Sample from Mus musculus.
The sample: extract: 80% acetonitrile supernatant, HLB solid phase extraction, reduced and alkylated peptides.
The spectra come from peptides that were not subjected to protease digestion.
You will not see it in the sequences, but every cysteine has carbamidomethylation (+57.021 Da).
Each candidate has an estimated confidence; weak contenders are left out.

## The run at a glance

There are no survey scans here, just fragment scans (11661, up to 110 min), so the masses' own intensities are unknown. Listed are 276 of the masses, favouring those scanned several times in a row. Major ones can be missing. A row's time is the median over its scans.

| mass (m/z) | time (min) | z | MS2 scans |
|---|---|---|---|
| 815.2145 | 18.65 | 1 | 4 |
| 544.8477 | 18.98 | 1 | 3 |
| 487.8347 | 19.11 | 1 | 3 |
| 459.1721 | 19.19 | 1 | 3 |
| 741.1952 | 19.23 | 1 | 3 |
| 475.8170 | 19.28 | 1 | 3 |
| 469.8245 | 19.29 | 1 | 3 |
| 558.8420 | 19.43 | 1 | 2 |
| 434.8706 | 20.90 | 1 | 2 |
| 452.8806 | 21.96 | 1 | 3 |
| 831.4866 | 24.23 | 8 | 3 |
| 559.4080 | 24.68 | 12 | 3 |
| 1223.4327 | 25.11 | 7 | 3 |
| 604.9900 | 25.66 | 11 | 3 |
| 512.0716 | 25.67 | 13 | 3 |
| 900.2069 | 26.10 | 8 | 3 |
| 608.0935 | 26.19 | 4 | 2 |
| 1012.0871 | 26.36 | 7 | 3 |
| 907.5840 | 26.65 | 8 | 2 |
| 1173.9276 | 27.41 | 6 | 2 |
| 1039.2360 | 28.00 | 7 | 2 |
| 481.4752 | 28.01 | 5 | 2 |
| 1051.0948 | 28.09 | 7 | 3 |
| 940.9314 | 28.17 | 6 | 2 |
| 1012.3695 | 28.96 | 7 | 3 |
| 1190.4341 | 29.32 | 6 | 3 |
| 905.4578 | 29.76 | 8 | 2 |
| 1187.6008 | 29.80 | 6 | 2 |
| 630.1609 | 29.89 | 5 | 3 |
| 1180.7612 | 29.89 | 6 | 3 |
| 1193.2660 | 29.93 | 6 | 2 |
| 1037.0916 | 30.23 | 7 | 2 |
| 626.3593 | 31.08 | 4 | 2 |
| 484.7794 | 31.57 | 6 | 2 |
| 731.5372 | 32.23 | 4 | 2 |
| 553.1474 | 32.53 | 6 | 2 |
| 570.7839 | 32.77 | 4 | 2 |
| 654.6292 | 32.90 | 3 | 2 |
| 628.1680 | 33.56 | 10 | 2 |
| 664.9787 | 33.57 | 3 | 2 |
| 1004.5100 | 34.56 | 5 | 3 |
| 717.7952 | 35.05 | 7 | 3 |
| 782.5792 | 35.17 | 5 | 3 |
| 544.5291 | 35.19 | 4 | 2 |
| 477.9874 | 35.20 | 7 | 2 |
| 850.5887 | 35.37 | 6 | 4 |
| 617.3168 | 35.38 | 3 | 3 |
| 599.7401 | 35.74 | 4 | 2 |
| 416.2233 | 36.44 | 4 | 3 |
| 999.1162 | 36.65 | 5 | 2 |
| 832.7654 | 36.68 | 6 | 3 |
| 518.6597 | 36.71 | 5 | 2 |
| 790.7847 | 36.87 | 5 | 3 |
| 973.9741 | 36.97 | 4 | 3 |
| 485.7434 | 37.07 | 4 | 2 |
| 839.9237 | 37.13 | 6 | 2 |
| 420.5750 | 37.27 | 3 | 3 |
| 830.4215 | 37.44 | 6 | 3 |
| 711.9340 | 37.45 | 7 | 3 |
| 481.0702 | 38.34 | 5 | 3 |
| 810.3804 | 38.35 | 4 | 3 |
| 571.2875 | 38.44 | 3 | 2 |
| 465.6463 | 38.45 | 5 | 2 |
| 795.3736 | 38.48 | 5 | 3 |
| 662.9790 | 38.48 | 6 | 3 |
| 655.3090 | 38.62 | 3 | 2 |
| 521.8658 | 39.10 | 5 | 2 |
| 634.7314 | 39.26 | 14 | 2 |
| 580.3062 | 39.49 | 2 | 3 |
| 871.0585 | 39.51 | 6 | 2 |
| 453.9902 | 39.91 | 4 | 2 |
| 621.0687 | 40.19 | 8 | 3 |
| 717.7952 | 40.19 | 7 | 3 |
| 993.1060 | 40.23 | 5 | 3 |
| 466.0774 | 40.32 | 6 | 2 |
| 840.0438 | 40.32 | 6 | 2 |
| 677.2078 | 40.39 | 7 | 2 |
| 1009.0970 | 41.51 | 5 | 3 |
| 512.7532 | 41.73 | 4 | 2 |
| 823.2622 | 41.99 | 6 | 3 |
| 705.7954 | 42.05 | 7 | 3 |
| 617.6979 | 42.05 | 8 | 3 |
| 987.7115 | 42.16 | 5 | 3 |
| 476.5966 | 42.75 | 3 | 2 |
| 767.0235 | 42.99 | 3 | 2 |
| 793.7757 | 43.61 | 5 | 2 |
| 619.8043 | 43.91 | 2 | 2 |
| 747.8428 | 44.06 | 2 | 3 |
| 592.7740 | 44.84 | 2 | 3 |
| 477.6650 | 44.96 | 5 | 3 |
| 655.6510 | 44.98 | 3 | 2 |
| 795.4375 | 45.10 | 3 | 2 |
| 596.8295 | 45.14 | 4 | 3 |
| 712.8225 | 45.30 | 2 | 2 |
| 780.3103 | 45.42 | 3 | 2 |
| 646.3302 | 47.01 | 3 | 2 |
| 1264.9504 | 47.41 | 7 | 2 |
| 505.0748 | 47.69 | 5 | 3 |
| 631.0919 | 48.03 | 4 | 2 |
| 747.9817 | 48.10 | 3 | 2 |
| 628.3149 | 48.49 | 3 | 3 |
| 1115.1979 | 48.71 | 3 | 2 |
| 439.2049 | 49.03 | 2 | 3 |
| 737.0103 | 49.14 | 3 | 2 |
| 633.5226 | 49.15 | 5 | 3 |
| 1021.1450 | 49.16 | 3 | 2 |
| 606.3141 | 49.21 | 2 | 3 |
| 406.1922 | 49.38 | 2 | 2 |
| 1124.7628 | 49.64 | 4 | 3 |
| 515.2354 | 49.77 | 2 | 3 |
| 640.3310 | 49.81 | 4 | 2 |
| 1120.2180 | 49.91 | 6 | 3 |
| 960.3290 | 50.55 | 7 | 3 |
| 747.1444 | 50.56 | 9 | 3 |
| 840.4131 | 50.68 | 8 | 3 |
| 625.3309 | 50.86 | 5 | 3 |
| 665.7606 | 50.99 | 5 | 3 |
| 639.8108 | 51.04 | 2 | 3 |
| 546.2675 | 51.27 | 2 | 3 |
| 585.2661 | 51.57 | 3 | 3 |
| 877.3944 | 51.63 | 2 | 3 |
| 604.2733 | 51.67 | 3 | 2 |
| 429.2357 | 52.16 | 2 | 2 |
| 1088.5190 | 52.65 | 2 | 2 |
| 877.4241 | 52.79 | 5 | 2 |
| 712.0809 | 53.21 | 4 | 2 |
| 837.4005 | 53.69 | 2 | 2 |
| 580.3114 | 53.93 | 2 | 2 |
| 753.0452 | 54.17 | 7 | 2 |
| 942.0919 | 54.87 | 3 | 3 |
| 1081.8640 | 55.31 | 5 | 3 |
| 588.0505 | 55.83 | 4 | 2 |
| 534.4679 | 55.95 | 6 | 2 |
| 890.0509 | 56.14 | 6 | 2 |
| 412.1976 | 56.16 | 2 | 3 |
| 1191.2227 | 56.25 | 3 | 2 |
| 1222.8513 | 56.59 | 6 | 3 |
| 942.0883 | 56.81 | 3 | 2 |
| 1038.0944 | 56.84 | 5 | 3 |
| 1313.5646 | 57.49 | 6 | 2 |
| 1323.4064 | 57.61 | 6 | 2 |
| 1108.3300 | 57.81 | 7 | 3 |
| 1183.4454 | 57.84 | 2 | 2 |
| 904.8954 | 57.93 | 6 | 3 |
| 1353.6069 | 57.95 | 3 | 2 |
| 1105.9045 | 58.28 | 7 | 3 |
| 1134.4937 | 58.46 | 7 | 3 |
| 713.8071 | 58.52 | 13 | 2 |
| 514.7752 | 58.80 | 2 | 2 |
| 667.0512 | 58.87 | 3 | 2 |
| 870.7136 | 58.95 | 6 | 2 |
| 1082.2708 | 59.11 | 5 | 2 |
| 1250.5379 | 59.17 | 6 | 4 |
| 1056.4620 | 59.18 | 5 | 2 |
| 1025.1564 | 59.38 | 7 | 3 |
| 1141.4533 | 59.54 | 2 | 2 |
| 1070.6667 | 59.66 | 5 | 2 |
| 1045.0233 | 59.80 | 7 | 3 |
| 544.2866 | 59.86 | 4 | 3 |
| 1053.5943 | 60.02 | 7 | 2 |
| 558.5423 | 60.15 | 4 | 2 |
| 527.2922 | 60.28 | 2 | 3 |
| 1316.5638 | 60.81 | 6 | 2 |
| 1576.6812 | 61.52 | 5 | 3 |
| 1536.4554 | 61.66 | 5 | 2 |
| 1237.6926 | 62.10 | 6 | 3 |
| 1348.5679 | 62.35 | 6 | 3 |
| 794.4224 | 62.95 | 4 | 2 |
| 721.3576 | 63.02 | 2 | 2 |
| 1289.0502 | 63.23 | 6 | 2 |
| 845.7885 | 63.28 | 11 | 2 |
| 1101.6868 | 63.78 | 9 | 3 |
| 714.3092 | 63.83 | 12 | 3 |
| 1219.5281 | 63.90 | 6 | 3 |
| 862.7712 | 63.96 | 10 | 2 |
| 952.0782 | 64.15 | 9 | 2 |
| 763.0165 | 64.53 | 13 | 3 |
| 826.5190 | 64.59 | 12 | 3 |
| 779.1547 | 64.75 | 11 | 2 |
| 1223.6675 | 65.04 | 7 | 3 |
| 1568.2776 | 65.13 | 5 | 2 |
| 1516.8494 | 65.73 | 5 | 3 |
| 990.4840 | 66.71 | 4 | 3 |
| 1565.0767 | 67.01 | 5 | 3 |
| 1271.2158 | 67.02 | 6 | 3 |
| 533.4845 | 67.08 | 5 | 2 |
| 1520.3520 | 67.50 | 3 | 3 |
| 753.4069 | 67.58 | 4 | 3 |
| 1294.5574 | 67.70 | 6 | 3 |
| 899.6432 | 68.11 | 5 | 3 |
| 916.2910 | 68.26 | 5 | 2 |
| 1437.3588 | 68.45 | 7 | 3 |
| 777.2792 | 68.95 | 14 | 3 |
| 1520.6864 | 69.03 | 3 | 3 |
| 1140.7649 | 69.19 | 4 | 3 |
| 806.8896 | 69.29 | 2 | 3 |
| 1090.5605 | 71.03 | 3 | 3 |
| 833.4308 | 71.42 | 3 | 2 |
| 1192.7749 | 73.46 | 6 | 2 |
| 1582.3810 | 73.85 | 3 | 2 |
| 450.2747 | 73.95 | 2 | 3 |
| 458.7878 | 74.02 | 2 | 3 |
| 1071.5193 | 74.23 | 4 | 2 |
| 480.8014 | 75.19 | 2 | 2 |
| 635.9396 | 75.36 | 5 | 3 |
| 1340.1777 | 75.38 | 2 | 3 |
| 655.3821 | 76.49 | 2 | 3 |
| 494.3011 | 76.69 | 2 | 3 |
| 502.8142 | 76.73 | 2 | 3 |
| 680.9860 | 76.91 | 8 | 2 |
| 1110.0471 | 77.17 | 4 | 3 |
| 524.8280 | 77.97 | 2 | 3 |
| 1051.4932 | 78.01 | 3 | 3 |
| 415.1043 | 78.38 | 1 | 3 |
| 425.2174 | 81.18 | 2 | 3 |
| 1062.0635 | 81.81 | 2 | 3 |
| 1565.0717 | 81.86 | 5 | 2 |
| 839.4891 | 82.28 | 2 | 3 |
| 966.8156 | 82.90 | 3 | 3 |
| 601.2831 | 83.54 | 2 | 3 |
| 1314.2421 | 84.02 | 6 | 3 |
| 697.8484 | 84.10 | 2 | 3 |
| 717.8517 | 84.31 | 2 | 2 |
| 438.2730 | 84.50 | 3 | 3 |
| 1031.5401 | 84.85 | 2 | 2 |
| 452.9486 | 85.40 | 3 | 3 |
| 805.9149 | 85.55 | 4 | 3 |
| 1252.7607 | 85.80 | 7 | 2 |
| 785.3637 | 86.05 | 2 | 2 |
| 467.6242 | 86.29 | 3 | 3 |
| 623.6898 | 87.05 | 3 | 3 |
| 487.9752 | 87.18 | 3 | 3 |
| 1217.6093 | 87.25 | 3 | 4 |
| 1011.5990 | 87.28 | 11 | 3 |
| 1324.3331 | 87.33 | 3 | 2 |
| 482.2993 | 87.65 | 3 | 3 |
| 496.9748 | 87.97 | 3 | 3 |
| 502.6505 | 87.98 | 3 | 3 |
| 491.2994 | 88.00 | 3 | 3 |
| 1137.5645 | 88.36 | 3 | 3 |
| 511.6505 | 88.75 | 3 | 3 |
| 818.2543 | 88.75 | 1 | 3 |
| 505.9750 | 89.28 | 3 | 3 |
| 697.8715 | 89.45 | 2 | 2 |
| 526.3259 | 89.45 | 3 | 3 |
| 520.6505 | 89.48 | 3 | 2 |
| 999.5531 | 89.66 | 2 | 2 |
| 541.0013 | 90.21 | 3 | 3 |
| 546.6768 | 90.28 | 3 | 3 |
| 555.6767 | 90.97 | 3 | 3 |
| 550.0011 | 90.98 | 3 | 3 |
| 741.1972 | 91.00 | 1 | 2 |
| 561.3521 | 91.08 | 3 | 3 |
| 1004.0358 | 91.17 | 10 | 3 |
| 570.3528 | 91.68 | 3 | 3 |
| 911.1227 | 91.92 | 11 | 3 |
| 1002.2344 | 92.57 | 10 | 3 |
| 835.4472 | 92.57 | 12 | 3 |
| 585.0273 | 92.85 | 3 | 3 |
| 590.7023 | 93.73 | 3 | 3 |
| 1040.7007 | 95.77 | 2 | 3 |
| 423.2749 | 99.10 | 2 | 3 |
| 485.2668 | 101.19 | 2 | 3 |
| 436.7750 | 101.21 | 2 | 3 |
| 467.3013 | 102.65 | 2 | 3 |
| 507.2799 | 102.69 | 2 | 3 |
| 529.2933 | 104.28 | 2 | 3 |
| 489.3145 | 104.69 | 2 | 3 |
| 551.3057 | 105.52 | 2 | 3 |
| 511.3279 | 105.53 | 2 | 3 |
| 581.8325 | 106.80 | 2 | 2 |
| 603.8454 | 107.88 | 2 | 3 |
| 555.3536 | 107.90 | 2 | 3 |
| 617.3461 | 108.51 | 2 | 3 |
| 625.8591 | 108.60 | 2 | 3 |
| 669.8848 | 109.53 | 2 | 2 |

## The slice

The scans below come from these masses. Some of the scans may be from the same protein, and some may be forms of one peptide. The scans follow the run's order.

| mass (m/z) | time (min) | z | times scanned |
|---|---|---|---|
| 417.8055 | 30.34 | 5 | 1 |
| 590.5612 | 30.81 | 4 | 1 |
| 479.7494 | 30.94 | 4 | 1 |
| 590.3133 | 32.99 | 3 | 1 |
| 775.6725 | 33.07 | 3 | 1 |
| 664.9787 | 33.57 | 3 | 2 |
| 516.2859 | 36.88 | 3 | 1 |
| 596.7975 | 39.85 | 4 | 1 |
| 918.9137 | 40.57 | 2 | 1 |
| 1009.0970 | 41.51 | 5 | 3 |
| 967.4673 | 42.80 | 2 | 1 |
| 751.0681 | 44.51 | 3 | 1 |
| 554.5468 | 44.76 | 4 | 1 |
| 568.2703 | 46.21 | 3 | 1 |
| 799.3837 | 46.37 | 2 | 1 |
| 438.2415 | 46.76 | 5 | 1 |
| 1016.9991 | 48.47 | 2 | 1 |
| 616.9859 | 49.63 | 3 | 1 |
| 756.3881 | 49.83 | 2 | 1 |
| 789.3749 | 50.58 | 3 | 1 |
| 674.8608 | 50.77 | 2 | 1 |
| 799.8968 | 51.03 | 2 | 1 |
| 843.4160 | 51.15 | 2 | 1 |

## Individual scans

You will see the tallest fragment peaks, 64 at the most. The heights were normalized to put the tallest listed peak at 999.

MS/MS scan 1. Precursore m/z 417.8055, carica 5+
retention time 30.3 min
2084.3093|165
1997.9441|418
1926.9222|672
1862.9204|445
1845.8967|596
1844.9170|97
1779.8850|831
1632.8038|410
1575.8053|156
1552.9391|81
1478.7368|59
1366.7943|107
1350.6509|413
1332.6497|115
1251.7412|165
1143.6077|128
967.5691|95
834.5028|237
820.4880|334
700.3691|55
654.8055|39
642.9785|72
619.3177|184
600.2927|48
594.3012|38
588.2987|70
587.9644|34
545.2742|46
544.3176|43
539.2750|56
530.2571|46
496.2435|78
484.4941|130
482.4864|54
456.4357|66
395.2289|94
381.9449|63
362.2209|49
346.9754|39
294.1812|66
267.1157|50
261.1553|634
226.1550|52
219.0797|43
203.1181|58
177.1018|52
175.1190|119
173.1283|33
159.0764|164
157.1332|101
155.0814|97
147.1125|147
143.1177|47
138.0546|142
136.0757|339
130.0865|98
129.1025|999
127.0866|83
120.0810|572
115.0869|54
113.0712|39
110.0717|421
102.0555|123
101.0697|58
First choice: SAM(ox)FGPKGFGRGGAESHTFK (secure, 98%)
Annotated peaks: 102.06 (imm. E); 110.07 (imm. H); 120.08 (imm. F); 127.09 (internal-GP-CO); 129.10 (y1-H2O); 130.09 (y1-NH3); 147.11 (y1); 155.08 (internal-GP); 159.08 (b2); 219.08 (internal-AM(ox)); 226.16 (internal-PK); 294.18 (y2); 395.23 (y3); 545.27 (y10²⁺); 619.32 (y5); 642.98 (y18³⁺); 1332.65 (y13-H2O); 1350.65 (y13); 1478.74 (y14); 1575.81 (y15); 1632.80 (y16); 1779.89 (y17); 1862.92 (y18-CH4SO); 1926.92 (y18); 1997.94 (y19)

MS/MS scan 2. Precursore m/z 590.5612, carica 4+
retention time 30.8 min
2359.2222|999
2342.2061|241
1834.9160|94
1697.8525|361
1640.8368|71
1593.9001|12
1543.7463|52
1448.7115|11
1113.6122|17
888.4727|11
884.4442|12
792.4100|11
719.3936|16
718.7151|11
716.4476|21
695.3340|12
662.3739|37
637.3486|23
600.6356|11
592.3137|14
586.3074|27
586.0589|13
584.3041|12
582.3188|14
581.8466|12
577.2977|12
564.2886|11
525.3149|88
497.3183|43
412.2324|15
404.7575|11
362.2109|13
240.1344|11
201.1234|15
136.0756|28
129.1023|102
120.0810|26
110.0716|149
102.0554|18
First choice: RAPSIHGGSGGRGVSVSSTRFVTS (probable, 90%)
Annotated peaks: 110.07 (imm. H); 120.08 (imm. F); 412.23 (b4); 497.32 (a5); 525.31 (b5); 584.30 (b19³⁺); 586.06 (parent-H2O⁴⁺); 586.31 (parent-NH3⁴⁺); 592.31 (y5-NH3); 662.37 (b6); 719.39 (b7); 792.41 (y16²⁺); 884.44 (y8); 1640.84 (y17); 1697.85 (y18); 1834.92 (y19); 2359.22 (parent)

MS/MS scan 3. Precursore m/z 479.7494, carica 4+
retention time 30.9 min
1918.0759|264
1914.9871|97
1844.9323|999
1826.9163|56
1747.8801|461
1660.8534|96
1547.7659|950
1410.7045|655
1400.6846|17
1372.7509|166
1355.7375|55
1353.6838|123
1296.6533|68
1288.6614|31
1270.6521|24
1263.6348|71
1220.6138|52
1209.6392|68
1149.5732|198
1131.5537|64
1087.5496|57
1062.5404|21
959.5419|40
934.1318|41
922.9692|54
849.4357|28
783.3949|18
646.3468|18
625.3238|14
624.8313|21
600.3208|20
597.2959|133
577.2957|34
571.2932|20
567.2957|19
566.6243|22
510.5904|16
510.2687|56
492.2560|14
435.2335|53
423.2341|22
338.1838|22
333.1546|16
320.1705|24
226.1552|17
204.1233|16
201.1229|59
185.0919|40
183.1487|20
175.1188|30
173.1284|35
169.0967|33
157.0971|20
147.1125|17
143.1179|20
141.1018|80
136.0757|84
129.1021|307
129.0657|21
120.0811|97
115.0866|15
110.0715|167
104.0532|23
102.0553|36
First choice: APSIHGGSGGRGVSVSSTRF (secure, 99%)
Annotated peaks: 110.07 (imm. H); 120.08 (imm. F); 129.10 (internal-GV-CO); 141.10 (a2); 157.10 (internal-GV); 169.10 (b2); 173.13 (internal-SI-CO); 185.09 (internal-PS); 201.12 (internal-SI); 320.17 (internal-SIH-H2O); 338.18 (internal-SIH); 423.23 (y3); 435.23 (internal-PSIH); 492.26 (y4-H2O); 510.27 (y4); 567.30 (b13²⁺); 597.30 (y5); 783.39 (y7); 922.97 (y19²⁺); 1209.64 (y12); 1220.61 (b14); 1296.65 (y13); 1353.68 (y14); 1410.70 (y15); 1547.77 (y16); 1660.85 (y17); 1747.88 (y18); 1826.92 (y19-H2O); 1844.93 (y19)

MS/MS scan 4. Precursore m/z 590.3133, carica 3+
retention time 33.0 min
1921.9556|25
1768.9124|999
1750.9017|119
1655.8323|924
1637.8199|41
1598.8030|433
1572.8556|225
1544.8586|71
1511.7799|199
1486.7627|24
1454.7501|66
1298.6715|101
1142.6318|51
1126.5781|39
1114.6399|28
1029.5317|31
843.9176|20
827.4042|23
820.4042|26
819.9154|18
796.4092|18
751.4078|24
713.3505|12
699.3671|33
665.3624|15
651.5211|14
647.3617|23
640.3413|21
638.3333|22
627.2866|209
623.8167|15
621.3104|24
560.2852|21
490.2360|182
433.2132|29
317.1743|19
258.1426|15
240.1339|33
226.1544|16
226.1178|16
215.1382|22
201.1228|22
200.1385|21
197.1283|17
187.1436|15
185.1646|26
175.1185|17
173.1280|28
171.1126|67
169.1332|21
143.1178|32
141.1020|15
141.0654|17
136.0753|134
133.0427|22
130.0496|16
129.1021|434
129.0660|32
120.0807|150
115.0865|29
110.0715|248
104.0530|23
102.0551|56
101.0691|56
First choice: IGSGGVFRAPSIHGGSGGR (secure, 99%)
Annotated peaks: 110.07 (imm. H); 120.08 (imm. F); 143.12 (a2); 171.11 (b2); 173.13 (internal-SI-CO); 175.12 (y1); 201.12 (internal-SI); 240.13 (b3-H2O); 258.14 (b3); 433.21 (y5); 490.24 (y6); 627.29 (y7); 640.34 (b13²⁺); 699.37 (y14²⁺); 819.92 (y18-NH3²⁺); 827.40 (y9); 1029.53 (b11); 1142.63 (b12); 1298.67 (y13); 1454.75 (y15); 1511.78 (y16); 1598.80 (y17); 1637.82 (y18-H2O); 1655.83 (y18); 1768.91 (parent)

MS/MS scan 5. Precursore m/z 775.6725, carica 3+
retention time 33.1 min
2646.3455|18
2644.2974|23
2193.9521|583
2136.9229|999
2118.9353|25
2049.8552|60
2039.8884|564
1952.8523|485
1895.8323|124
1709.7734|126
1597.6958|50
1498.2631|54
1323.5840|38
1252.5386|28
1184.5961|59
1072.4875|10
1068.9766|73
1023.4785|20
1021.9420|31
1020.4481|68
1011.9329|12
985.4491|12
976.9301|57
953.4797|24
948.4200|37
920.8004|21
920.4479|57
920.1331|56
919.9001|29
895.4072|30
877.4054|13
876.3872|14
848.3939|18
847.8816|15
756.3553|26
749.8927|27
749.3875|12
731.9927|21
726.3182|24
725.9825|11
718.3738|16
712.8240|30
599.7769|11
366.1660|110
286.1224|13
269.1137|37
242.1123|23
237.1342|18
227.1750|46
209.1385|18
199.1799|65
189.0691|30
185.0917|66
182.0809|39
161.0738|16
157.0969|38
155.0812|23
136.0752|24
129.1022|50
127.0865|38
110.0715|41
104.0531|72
First choice: MGPSGGEGVEPERREAQDSSSY (secure, 99%)
Annotated peaks: 104.05 (imm. M); 127.09 (internal-GP-CO); 129.10 (internal-GV-CO); 136.08 (imm. Y); 155.08 (internal-GP); 157.10 (internal-GV); 161.07 (a2); 182.08 (y1); 185.09 (internal-PS); 189.07 (b2); 242.11 (internal-GPS); 269.11 (y2); 286.12 (b3); 599.78 (y10²⁺); 712.82 (y12²⁺); 731.99 (y21³⁺); 919.90 (y16²⁺); 948.42 (y17²⁺); 976.93 (y18²⁺); 985.45 (b19²⁺); 1011.93 (y19-NH3²⁺); 1020.45 (y19²⁺); 1068.98 (y20²⁺); 1709.77 (y15); 1895.83 (y17); 1952.85 (y18); 2039.89 (y19); 2118.94 (y20-H2O); 2136.92 (y20); 2193.95 (y21)

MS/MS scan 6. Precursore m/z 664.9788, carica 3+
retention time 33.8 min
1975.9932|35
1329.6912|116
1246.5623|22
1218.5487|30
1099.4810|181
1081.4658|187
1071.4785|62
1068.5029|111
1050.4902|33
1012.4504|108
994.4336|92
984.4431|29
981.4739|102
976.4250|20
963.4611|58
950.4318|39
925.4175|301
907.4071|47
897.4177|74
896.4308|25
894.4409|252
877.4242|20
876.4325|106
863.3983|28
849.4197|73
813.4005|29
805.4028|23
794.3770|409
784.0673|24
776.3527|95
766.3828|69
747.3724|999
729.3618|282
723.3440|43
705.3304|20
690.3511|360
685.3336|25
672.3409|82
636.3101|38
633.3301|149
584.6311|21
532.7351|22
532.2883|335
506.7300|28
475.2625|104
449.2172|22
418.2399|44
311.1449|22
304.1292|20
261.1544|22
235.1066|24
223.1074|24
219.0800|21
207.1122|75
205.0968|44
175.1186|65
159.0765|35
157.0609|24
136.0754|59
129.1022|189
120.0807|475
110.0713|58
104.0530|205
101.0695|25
First choice: SYRQTSAMSSFGGTGGGSVR (secure, 99%)
Annotated peaks: 101.07 (imm. Q); 104.05 (imm. M); 120.08 (imm. F); 136.08 (imm. Y); 159.08 (internal-SA); 175.12 (y1); 205.10 (internal-FG); 207.11 (internal-SF-CO); 219.08 (internal-MS); 223.11 (a2); 235.11 (internal-SF); 418.24 (y4); 475.26 (y5); 506.73 (b9²⁺); 532.29 (y6); 633.33 (y7); 636.31 (b5); 672.34 (y8-H2O); 690.35 (y8); 705.33 (b6-H2O); 723.34 (b6); 729.36 (y9-H2O); 747.37 (y9); 766.38 (a7); 794.38 (b7); 863.40 (y18-NH3²⁺); 876.43 (y10-H2O); 894.44 (y10); 897.42 (a8); 907.41 (b8-H2O); 925.42 (b8); 963.46 (y11-H2O); 981.47 (y11); 994.43 (b9-H2O); 1012.45 (b9); 1050.49 (y12-H2O); 1068.50 (y12); 1081.47 (b10-H2O); 1099.48 (b10)

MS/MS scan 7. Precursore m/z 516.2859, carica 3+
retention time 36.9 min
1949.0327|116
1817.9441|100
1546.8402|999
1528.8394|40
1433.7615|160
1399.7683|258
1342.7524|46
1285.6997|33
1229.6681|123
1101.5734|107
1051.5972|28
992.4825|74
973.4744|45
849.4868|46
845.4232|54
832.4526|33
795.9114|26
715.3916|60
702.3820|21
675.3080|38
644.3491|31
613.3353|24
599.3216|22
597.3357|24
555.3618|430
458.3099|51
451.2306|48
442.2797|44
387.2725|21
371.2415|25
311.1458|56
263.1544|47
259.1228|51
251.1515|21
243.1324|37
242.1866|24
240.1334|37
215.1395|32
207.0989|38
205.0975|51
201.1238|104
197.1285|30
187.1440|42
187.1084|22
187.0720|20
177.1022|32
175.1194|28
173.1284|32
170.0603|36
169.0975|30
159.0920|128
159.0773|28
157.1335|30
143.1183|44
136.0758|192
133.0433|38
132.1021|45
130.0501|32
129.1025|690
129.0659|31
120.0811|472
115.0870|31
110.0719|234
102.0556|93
First choice: FGLKKEECPAVRL (secure, 99%)
Annotated peaks: 102.06 (imm. E); 120.08 (imm. F); 132.10 (y1); 133.04 (imm. C(cam)); 177.10 (a2); 205.10 (b2); 387.27 (y3); 458.31 (y4); 555.36 (y5); 715.39 (y6); 832.45 (b7); 973.47 (y8); 992.48 (b8); 1101.57 (y9); 1229.67 (y10); 1342.75 (y11); 1399.77 (y12); 1546.84 (parent)

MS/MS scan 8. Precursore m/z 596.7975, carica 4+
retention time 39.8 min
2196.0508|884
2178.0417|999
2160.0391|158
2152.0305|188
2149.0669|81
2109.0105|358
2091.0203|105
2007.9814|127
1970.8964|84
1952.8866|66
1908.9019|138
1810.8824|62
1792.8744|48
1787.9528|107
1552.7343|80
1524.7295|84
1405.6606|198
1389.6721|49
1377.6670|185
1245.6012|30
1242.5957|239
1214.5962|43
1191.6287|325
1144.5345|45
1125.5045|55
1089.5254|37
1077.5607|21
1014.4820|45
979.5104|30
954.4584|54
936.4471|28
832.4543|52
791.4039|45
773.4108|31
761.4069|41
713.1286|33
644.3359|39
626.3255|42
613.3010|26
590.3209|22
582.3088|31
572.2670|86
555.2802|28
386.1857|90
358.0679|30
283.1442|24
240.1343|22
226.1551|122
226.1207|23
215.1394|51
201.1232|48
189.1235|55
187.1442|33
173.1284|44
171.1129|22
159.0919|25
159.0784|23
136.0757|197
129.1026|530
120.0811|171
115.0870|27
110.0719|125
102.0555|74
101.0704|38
First choice: PKCPKCDKEVYFAERVTSLG (secure, 98%)
Annotated peaks: 102.06 (imm. E); 120.08 (imm. F); 136.08 (imm. Y); 171.11 (y2-H2O); 173.13 (internal-VT-CO); 189.12 (y2); 201.12 (internal-VT); 226.16 (b2); 386.19 (b3); 572.27 (b9²⁺); 761.41 (y7); 832.45 (y8); 979.51 (y9); 1014.48 (b8); 1089.53 (b18-H2O²⁺); 1125.50 (b9-H2O); 1214.60 (a10); 1242.60 (b10); 1377.67 (a11); 1405.66 (b11); 1524.73 (a12); 1552.73 (b12); 1908.90 (b15); 2007.98 (b16); 2091.02 (b17-H2O); 2109.01 (b17); 2178.04 (b18-H2O); 2196.05 (b18)

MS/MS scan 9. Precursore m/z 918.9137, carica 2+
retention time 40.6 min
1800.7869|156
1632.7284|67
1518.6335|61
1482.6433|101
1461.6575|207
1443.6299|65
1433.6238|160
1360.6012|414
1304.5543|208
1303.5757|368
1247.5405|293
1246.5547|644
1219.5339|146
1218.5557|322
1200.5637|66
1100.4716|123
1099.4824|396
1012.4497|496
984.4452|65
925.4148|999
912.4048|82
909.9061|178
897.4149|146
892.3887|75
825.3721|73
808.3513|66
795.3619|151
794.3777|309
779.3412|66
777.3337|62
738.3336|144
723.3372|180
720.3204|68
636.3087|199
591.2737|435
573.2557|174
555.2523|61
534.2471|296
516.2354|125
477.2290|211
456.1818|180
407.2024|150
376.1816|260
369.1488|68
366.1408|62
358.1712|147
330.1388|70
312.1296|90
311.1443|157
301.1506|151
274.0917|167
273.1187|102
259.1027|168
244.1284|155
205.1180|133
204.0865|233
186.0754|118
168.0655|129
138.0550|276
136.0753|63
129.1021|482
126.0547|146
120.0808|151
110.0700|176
Compared with scan 6, the neutral mass is about 156.10 Da lighter. The peaks in common include that scan's b5, b6, b7, b8, b9 and b10. Shifted by that mass: scan 6's y6 to 376.18 (y5 here), y7 to 477.23 (y6 here), y8 to 534.25 (y7 here), y9 to 591.27 (y8 here), y10 to 738.33 (y9 here).
First choice: SYRQTSAMSSFGGTGGGSV (secure, 99%)
Annotated peaks: 120.08 (imm. F); 136.08 (imm. Y); 205.12 (y2); 244.13 (y3-H2O); 259.10 (internal-GGGS); 273.12 (internal-GGTG); 301.15 (y4-H2O); 358.17 (y5-H2O); 376.18 (y5); 407.20 (b3); 477.23 (y6); 516.24 (y7-H2O); 534.25 (y7); 573.26 (y8-H2O); 591.27 (y8); 636.31 (b5); 720.32 (y9-H2O); 723.34 (b6); 738.33 (y9); 779.34 (b16-H2O²⁺); 794.38 (b7); 808.35 (b17-NH3²⁺); 825.37 (y10); 909.91 (parent-H2O²⁺); 912.40 (y11); 925.41 (b8); 1012.45 (b9); 1099.48 (b10); 1218.56 (a11); 1246.55 (b11); 1303.58 (b12); 1360.60 (b13); 1443.63 (b14-H2O); 1461.66 (b14)

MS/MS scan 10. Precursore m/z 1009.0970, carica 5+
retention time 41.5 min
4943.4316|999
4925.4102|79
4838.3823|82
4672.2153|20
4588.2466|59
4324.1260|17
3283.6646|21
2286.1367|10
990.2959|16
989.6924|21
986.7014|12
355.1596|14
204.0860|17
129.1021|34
First choice: no confident match

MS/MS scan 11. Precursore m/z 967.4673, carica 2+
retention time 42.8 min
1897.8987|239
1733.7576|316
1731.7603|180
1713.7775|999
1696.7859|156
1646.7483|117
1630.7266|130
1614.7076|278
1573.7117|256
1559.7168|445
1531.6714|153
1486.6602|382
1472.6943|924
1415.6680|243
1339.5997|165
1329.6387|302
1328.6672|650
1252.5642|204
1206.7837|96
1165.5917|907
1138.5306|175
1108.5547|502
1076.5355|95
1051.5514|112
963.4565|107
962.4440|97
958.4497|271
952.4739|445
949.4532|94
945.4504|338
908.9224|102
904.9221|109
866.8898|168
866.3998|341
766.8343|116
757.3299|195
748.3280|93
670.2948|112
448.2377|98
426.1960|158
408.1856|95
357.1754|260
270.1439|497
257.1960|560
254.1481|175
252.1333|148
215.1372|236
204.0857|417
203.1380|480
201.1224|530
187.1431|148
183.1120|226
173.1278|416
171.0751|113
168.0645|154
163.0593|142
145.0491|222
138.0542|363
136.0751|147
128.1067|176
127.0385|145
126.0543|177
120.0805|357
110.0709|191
First choice: VTSSSGSYGGVRGGSFSGTLA (secure, 99%)
Annotated peaks: 120.08 (imm. F); 136.08 (imm. Y); 173.13 (a2); 183.11 (b2-H2O); 187.14 (internal-TL-CO); 201.12 (b2); 203.14 (y2); 215.14 (internal-TL); 270.14 (b3-H2O); 357.18 (b4-H2O); 448.24 (y5); 670.29 (b15²⁺); 866.40 (b19²⁺); 908.92 (y20-H2O²⁺); 952.47 (y10); 958.45 (parent-H2O²⁺); 1051.55 (y11); 1108.55 (y12); 1138.53 (b12); 1165.59 (y13); 1252.56 (b14); 1328.67 (y14); 1339.60 (b15); 1415.67 (y15); 1472.69 (y16); 1486.66 (b16); 1559.72 (y17); 1573.71 (b17); 1630.73 (b18); 1646.75 (y18); 1713.78 (b19-H2O); 1731.76 (b19); 1733.76 (y19)

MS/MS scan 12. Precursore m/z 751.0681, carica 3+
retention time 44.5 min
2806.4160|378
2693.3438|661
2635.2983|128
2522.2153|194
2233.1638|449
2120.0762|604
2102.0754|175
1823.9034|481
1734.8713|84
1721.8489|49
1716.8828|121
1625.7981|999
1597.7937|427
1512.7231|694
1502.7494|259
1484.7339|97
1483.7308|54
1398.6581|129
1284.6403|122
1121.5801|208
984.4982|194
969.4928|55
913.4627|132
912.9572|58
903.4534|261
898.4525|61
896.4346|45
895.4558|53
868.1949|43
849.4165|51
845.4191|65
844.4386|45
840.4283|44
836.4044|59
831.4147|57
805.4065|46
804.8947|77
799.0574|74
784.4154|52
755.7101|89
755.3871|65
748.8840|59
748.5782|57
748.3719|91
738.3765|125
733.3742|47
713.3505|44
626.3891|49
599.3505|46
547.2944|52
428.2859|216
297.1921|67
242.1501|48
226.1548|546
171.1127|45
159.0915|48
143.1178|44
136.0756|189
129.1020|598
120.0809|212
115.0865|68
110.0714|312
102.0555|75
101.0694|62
First choice: RSLLEGQEAHYNNLPTPKAI (secure, 99%)
Annotated peaks: 101.07 (imm. Q); 102.06 (imm. E); 110.07 (imm. H); 136.08 (imm. Y); 226.15 (internal-PK); 297.19 (internal-PKA); 428.29 (y4); 599.35 (b5); 626.39 (y6); 804.89 (b14-NH3²⁺); 895.46 (b8-H2O); 896.43 (b8-NH3); 903.45 (b16-H2O²⁺); 913.46 (b8); 984.50 (b9); 1121.58 (b10); 1284.64 (b11); 1398.66 (b12); 1512.72 (b13); 1625.80 (b14); 1823.90 (b16); 2102.08 (b19-H2O); 2120.08 (b19)

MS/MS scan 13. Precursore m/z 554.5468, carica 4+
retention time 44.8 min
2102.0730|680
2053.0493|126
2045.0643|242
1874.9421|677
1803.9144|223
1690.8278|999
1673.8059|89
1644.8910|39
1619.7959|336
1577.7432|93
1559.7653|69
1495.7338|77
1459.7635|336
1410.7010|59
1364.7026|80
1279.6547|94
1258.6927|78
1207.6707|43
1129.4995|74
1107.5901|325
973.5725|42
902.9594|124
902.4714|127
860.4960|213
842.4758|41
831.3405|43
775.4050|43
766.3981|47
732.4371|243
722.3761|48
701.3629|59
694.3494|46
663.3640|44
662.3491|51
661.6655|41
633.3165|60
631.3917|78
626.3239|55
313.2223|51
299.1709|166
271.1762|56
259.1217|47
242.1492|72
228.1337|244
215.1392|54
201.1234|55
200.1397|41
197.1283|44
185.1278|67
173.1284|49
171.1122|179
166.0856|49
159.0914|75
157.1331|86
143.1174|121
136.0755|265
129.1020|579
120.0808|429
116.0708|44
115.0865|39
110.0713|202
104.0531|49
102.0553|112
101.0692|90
First choice: IGGLAIACHDSFIQTSQKRI (secure, 99%)
Annotated peaks: 101.07 (imm. Q); 110.07 (imm. H); 120.08 (imm. F); 143.12 (a2); 157.13 (internal-LA-CO); 171.11 (b2); 185.13 (internal-LA); 200.14 (a3); 228.13 (b3); 242.15 (internal-IQ); 271.18 (y2-NH3); 299.17 (internal-GGLA); 631.39 (y5); 701.36 (y19³⁺); 732.44 (y6); 842.48 (y7-H2O); 860.50 (y7); 902.47 (y15²⁺); 973.57 (y8); 1207.67 (y10); 1459.76 (y12); 1619.80 (y13); 1673.81 (y14-NH3); 1690.83 (y14); 1803.91 (y15); 1874.94 (y16); 2045.06 (y18); 2102.07 (y19)

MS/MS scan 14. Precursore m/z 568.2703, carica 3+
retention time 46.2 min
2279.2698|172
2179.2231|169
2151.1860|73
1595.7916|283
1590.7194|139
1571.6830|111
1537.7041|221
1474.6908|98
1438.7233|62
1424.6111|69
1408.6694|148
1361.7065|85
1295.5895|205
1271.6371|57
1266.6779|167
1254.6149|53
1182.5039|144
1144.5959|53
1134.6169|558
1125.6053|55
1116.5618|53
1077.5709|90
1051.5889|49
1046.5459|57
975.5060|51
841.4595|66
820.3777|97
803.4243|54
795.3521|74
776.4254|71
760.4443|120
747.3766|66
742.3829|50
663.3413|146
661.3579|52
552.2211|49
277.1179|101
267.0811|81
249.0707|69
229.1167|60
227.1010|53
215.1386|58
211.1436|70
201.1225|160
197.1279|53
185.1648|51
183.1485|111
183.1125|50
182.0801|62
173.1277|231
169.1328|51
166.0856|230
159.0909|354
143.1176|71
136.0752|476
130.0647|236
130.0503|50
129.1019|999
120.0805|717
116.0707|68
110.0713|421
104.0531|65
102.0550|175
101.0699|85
First choice: IDSDHTDNQRILEF (probable, 90%)
Annotated peaks: 101.07 (imm. Q); 102.06 (imm. E); 110.07 (imm. H); 120.08 (imm. F); 166.09 (y1); 201.12 (a2); 229.12 (b2); 277.12 (y2-H2O); 795.35 (y13²⁺); 1182.50 (b10); 1254.61 (y10-H2O); 1295.59 (b11); 1408.67 (b12); 1474.69 (y12); 1537.70 (b13); 1571.68 (y13-H2O)

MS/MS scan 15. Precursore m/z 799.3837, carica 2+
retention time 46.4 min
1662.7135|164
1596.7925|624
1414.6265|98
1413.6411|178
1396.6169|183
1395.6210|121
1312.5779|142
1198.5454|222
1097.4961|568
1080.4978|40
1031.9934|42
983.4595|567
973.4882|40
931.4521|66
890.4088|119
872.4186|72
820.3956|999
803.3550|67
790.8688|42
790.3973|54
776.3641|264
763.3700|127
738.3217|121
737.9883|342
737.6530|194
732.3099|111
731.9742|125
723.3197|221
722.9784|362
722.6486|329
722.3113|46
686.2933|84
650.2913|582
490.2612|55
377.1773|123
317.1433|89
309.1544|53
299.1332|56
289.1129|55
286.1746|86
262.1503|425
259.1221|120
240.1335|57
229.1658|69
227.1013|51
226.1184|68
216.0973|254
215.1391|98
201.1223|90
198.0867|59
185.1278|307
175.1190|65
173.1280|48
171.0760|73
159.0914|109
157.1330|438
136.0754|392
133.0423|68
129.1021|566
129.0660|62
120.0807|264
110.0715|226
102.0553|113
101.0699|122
First choice: AITNTNYGICLDSR (secure, 99%)
Annotated peaks: 133.04 (imm. C(cam)); 136.08 (imm. Y); 157.13 (a2); 175.12 (y1); 185.13 (b2); 198.09 (internal-TN-H2O); 215.14 (internal-IT); 216.10 (internal-TN); 262.15 (y2); 286.17 (b3); 299.13 (internal-TNT-H2O); 317.14 (internal-TNT); 377.18 (y3); 490.26 (y4); 650.29 (y5); 763.37 (y6); 790.87 (parent-NH3²⁺); 820.40 (y7); 931.45 (b9-NH3); 983.46 (y8); 1097.50 (y9); 1198.55 (y10); 1395.62 (y12-H2O); 1396.62 (y12-NH3); 1413.64 (y12)

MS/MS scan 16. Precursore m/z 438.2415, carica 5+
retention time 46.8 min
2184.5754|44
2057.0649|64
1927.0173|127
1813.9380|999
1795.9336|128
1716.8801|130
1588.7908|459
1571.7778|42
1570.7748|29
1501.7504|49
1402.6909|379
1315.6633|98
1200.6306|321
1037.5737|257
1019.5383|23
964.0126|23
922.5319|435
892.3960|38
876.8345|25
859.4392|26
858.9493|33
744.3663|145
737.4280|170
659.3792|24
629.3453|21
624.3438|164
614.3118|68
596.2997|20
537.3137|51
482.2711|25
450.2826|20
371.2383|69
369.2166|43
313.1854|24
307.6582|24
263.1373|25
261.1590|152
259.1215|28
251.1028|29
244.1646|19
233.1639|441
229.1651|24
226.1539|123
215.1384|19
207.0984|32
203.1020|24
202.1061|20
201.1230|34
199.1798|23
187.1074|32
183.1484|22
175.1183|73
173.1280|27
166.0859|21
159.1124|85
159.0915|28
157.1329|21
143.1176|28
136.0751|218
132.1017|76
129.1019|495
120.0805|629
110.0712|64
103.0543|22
First choice: LFLPKSVSDYDGKLSSFKR (secure, 99%)
Annotated peaks: 120.08 (imm. F); 136.08 (imm. Y); 159.11 (internal-SV-CO); 173.13 (internal-LS-CO); 175.12 (y1); 187.11 (internal-SV); 201.12 (internal-LS); 226.15 (internal-PK); 233.16 (a2); 261.16 (b2); 313.19 (internal-PKS); 369.22 (y6²⁺); 450.28 (y3); 537.31 (y4); 614.31 (internal-PKSVSD); 624.34 (y5); 737.43 (y6); 858.95 (y15²⁺); 922.53 (y8); 964.01 (y17²⁺); 1037.57 (y9); 1200.63 (y10); 1315.66 (y11); 1402.69 (y12); 1501.75 (y13); 1570.77 (y14-H2O); 1571.78 (y14-NH3); 1588.79 (y14); 1716.88 (y15); 1795.93 (y16-H2O); 1813.94 (y16); 1927.02 (y17); 2057.06 (y18-NH3)

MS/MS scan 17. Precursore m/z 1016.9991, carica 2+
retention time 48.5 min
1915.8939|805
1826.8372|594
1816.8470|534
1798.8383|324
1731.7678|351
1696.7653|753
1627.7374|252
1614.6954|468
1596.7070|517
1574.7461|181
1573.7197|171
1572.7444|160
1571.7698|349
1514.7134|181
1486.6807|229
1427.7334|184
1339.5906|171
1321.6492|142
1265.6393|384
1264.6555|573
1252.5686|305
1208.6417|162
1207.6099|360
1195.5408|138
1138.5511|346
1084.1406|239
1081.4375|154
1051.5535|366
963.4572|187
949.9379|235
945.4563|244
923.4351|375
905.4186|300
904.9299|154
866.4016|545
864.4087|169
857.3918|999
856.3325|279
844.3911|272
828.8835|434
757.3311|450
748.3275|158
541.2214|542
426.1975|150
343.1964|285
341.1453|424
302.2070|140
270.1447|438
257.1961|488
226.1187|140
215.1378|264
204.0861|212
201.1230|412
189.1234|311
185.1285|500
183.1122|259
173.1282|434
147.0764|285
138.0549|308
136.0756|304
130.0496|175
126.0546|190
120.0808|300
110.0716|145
Against scan 11, the neutral mass is about 99.06 Da heavier. Recurring here: scan 11's b2, b12, b14, b16, b17, b19 and b19²⁺. Shifted by that mass: scan 11's y2 to 302.21 (y3 here), y10 to 1051.55 (y11 here), y13 to 1264.66 (y14 here), y14 to 1427.73 (y15 here), y16 to 1571.77 (y17 here).
First choice: VTSSSGSYGGVRGGSFSGTLAV (secure, 99%)
Annotated peaks: 120.08 (imm. F); 136.08 (imm. Y); 173.13 (a2); 183.11 (b2-H2O); 185.13 (internal-LA); 189.12 (y2); 201.12 (b2); 215.14 (internal-TL); 270.14 (b3-H2O); 302.21 (y3); 343.20 (internal-GTLA); 857.39 (b19-H2O²⁺); 864.41 (y19-H2O²⁺); 866.40 (b19²⁺); 949.94 (b21-NH3²⁺); 1051.55 (y11); 1138.55 (b12); 1252.57 (b14); 1264.66 (y14); 1427.73 (y15); 1486.68 (b16); 1571.77 (y17); 1573.72 (b17); 1731.77 (b19); 1826.84 (b20-H2O); 1915.89 (b21)

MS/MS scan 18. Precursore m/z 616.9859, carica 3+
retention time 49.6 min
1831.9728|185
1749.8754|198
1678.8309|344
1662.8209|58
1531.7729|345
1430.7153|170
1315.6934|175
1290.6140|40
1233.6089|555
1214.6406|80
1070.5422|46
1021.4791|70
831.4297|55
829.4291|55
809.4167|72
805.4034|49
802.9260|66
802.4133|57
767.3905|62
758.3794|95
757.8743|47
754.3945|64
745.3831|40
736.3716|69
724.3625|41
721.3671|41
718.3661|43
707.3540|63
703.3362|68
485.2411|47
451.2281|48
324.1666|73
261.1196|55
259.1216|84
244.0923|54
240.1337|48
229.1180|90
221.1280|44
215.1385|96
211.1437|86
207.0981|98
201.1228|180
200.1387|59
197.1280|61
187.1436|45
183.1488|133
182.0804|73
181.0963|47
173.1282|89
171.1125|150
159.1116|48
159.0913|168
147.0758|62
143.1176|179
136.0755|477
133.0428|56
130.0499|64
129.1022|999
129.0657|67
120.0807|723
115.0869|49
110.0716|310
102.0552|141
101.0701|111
First choice: VAFTDTERLIGDAAKNQ (secure, 99%)
Annotated peaks: 101.07 (imm. Q); 102.06 (imm. E); 120.08 (imm. F); 129.07 (y1-H2O); 130.05 (y1-NH3); 143.12 (a2); 147.08 (y1); 171.11 (b2); 244.09 (y2-NH3); 261.12 (y2); 703.34 (y7); 707.35 (y13-NH3²⁺); 757.87 (y14-NH3²⁺); 1214.64 (y11); 1315.69 (y12); 1430.72 (y13); 1531.77 (y14); 1678.83 (y15); 1749.88 (y16)

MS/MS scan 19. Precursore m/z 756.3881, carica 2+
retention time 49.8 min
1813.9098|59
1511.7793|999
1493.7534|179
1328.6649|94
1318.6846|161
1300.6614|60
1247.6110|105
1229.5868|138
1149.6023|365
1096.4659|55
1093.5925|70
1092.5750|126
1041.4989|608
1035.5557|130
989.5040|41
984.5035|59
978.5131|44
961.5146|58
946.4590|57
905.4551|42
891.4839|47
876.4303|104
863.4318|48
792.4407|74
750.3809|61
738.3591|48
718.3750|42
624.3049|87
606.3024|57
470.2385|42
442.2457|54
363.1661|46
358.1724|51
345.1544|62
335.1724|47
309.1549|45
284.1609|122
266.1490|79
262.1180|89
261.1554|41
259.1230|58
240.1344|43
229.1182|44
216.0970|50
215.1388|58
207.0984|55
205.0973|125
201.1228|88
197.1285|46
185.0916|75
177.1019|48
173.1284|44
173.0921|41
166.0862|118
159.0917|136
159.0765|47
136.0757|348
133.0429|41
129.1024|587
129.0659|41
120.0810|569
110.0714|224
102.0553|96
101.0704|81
First choice: FGGTGGGSVRIGSGGVF (probable, 90%)
Annotated peaks: 120.08 (imm. F); 166.09 (y1); 177.10 (a2); 205.10 (b2); 216.10 (internal-GGT); 262.12 (b3); 335.17 (a4); 345.15 (b4-H2O); 363.17 (b4); 624.30 (b15²⁺); 792.44 (y8); 876.43 (b10); 961.51 (y10-NH3); 989.50 (b11); 1035.56 (y11); 1092.58 (y12); 1149.60 (y13); 1229.59 (b15-H2O); 1247.61 (b15); 1328.66 (b16-H2O)

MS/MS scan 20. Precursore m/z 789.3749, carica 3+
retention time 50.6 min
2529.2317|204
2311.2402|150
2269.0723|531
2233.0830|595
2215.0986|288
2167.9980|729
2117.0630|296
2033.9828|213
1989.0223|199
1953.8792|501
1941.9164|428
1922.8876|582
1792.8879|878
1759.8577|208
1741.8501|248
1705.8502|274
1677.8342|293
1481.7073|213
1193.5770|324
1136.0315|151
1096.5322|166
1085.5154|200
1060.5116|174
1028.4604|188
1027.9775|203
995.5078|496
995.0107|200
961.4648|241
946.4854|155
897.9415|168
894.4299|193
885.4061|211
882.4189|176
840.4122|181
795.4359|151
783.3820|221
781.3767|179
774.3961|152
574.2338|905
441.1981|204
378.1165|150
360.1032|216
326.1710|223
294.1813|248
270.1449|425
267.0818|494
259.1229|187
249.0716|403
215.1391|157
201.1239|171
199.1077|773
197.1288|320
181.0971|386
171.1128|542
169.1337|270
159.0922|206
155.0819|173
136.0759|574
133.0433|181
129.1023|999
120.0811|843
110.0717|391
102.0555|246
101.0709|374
First choice: PTITPREPWDGKDGELPVEDD (secure, 99%)
Annotated peaks: 102.06 (imm. E); 159.09 (imm. W); 169.13 (internal-PV-CO); 171.11 (a2); 181.10 (b2-H2O); 197.13 (internal-PV); 199.11 (b2); 215.14 (internal-TI); 249.07 (y2); 294.18 (b3-H2O); 326.17 (internal-PVE); 360.10 (y3-H2O); 378.12 (y3); 441.20 (internal-PVED); 574.23 (y5); 783.38 (parent-H2O³⁺); 795.44 (b7); 840.41 (b15²⁺); 995.01 (b18²⁺); 1027.98 (y18²⁺); 1193.58 (b10); 1792.89 (b16); 1953.88 (y17); 1989.02 (b18); 2168.00 (y19); 2215.10 (b20-H2O); 2233.08 (b20); 2269.07 (y20)

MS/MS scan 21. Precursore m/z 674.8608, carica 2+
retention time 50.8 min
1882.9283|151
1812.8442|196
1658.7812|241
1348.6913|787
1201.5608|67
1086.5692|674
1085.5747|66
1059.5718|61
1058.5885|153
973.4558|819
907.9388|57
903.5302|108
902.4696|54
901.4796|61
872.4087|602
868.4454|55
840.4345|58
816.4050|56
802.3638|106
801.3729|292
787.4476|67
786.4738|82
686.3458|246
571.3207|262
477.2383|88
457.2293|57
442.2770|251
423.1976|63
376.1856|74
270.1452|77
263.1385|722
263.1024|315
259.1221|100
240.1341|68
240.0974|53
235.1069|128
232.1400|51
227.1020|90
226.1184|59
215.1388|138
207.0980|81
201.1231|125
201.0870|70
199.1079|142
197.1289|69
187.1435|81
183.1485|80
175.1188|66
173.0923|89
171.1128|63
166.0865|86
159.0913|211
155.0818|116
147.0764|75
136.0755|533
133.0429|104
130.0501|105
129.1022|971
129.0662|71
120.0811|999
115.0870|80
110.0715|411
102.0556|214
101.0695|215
First choice: none found

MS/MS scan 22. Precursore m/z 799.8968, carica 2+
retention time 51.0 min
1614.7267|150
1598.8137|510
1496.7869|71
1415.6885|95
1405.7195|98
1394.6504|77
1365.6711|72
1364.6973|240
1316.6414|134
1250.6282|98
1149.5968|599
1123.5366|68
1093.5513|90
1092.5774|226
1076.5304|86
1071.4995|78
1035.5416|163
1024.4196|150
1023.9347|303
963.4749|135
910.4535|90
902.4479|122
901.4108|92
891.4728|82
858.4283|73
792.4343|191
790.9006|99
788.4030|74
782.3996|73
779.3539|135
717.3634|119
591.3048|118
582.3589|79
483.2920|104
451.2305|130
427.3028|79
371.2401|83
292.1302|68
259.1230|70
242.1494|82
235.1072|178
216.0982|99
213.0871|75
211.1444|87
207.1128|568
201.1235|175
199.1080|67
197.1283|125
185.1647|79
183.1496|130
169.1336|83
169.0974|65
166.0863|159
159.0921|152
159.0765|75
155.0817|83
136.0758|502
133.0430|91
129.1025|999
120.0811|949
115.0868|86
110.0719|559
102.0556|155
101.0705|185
Relative to scan 19, the neutral mass is about 87.02 Da heavier. Recurring here: that scan's y1, y8, y11, y12 and y13. Moved by the same mass: scan 19's b11 to 1076.53 (b12 here).
First choice: SFGGTGGGSVRIGSGGVF (secure, 99%)
Annotated peaks: 120.08 (imm. F); 166.09 (y1); 207.11 (a2); 216.10 (internal-GGT); 235.11 (b2); 292.13 (b3); 717.36 (b17²⁺); 790.90 (parent-H2O²⁺); 792.43 (y8); 963.47 (b11); 1035.54 (y11); 1076.53 (b12); 1092.58 (y12); 1149.60 (y13); 1250.63 (y14); 1316.64 (b16-H2O); 1364.70 (y16); 1415.69 (b17-H2O)

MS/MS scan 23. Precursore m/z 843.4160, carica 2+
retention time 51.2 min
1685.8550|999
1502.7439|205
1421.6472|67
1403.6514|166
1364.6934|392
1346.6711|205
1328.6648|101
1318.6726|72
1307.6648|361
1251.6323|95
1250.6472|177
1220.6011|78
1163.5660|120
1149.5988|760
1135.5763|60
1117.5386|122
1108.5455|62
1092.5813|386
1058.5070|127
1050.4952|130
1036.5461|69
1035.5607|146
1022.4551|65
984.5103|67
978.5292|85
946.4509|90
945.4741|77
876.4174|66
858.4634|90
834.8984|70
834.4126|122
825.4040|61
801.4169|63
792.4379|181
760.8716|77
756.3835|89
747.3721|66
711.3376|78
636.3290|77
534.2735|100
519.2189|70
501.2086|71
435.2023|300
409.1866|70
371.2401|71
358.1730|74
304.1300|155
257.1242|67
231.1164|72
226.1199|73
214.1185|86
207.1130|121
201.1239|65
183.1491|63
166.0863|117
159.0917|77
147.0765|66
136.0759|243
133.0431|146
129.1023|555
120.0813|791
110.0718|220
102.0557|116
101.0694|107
Compared with scan 22, the neutral mass is about 87.04 Da heavier. The peaks in common include scan 22's y1, y8, y11, y12, y13, y14 and y16. Moved by the same mass, divided by the ion's charge: scan 22's b11 to 1050.50 (b12 here), b12 to 1163.57 (b13 here), b17²⁺ to 760.87 (b18²⁺ here).
First choice: SSFGGTGGGSVRIGSGGVF (secure, 99%)
Annotated peaks: 120.08 (imm. F); 147.08 (a2); 166.09 (y1); 214.12 (internal-GGV); 304.13 (b3-H2O); 519.22 (b6-H2O); 636.33 (y7); 711.34 (b17²⁺); 747.37 (y17-H2O²⁺); 756.38 (y17²⁺); 760.87 (b18²⁺); 792.44 (y8); 834.41 (parent-H2O²⁺); 834.90 (parent-NH3²⁺); 978.53 (y10); 1035.56 (y11); 1050.50 (b12); 1092.58 (y12); 1149.60 (y13); 1163.57 (b13); 1220.60 (b14); 1250.65 (y14); 1307.66 (y15); 1364.69 (y16); 1403.65 (b17-H2O); 1502.74 (b18-H2O)

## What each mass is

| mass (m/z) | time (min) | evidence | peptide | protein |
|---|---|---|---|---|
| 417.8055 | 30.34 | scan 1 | SAM(ox)FGPKGFGRGGAESHTFK | Crip1 |
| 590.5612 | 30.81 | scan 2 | RAPSIHGGSGGRGVSVSSTRFVTS | Krt19 (or a close relative) |
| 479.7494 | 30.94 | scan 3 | APSIHGGSGGRGVSVSSTRF | Krt19 (or a close relative) |
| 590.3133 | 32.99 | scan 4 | IGSGGVFRAPSIHGGSGGR | Krt19 (or a close relative) |
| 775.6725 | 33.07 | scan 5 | MGPSGGEGVEPERREAQDSSSY | Lasp1 |
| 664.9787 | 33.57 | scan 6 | SYRQTSAMSSFGGTGGGSVR | Krt19 (or a close relative) |
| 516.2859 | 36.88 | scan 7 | FGLKKEECPAVRL | P4hb |
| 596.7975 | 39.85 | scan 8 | PKCPKCDKEVYFAERVTSLG | Crip1 |
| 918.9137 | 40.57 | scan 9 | SYRQTSAMSSFGGTGGGSV | Krt19 (or a close relative) |
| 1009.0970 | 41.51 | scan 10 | unlabelled | - |
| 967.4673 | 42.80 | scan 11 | VTSSSGSYGGVRGGSFSGTLA | Krt19 (or a close relative) |
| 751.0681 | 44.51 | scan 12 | RSLLEGQEAHYNNLPTPKAI | Krt19 (or a close relative) |
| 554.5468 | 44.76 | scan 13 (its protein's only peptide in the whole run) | IGGLAIACHDSFIQTSQKRI | S100a11 (rests on one peptide) |
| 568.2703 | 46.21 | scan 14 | IDSDHTDNQRILEF | P4hb |
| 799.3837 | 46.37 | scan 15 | AITNTNYGICLDSR | Clps |
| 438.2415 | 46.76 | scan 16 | LFLPKSVSDYDGKLSSFKR | P4hb |
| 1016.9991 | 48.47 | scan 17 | VTSSSGSYGGVRGGSFSGTLAV | Krt19 (or a close relative) |
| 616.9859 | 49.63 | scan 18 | VAFTDTERLIGDAAKNQ | Hspa8 (or a close relative) |
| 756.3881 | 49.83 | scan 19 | FGGTGGGSVRIGSGGVF | Krt19 (or a close relative) |
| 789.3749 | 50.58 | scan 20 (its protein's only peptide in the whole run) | PTITPREPWDGKDGELPVEDD | Pdia6 (rests on one peptide) |
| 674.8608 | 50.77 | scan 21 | unlabelled | - |
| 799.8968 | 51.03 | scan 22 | SFGGTGGGSVRIGSGGVF | Krt19 (or a close relative) |
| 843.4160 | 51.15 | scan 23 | SSFGGTGGGSVRIGSGGVF | Krt19 (or a close relative) |

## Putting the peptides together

- Scans 1 and 8: 2 peptides of Cysteine-rich protein 1 (Crip1, P63254). These scans cover residues 2-21 and 58-77 of its 77 residues.
- Scans 2, 3, 4, 6, 9, 11, 12, 17, 19, 22 and 23: 11 peptides of Keratin, type I cytoskeletal 19 (Krt19, P19001). These scans cover residues 5-74 and 384-403 of its 403 residues.
- Scans 7, 14 and 16: 3 peptides of Protein disulfide-isomerase (P4hb, P09103). These scans cover residues 261-279 and 293-319 of its 509 residues.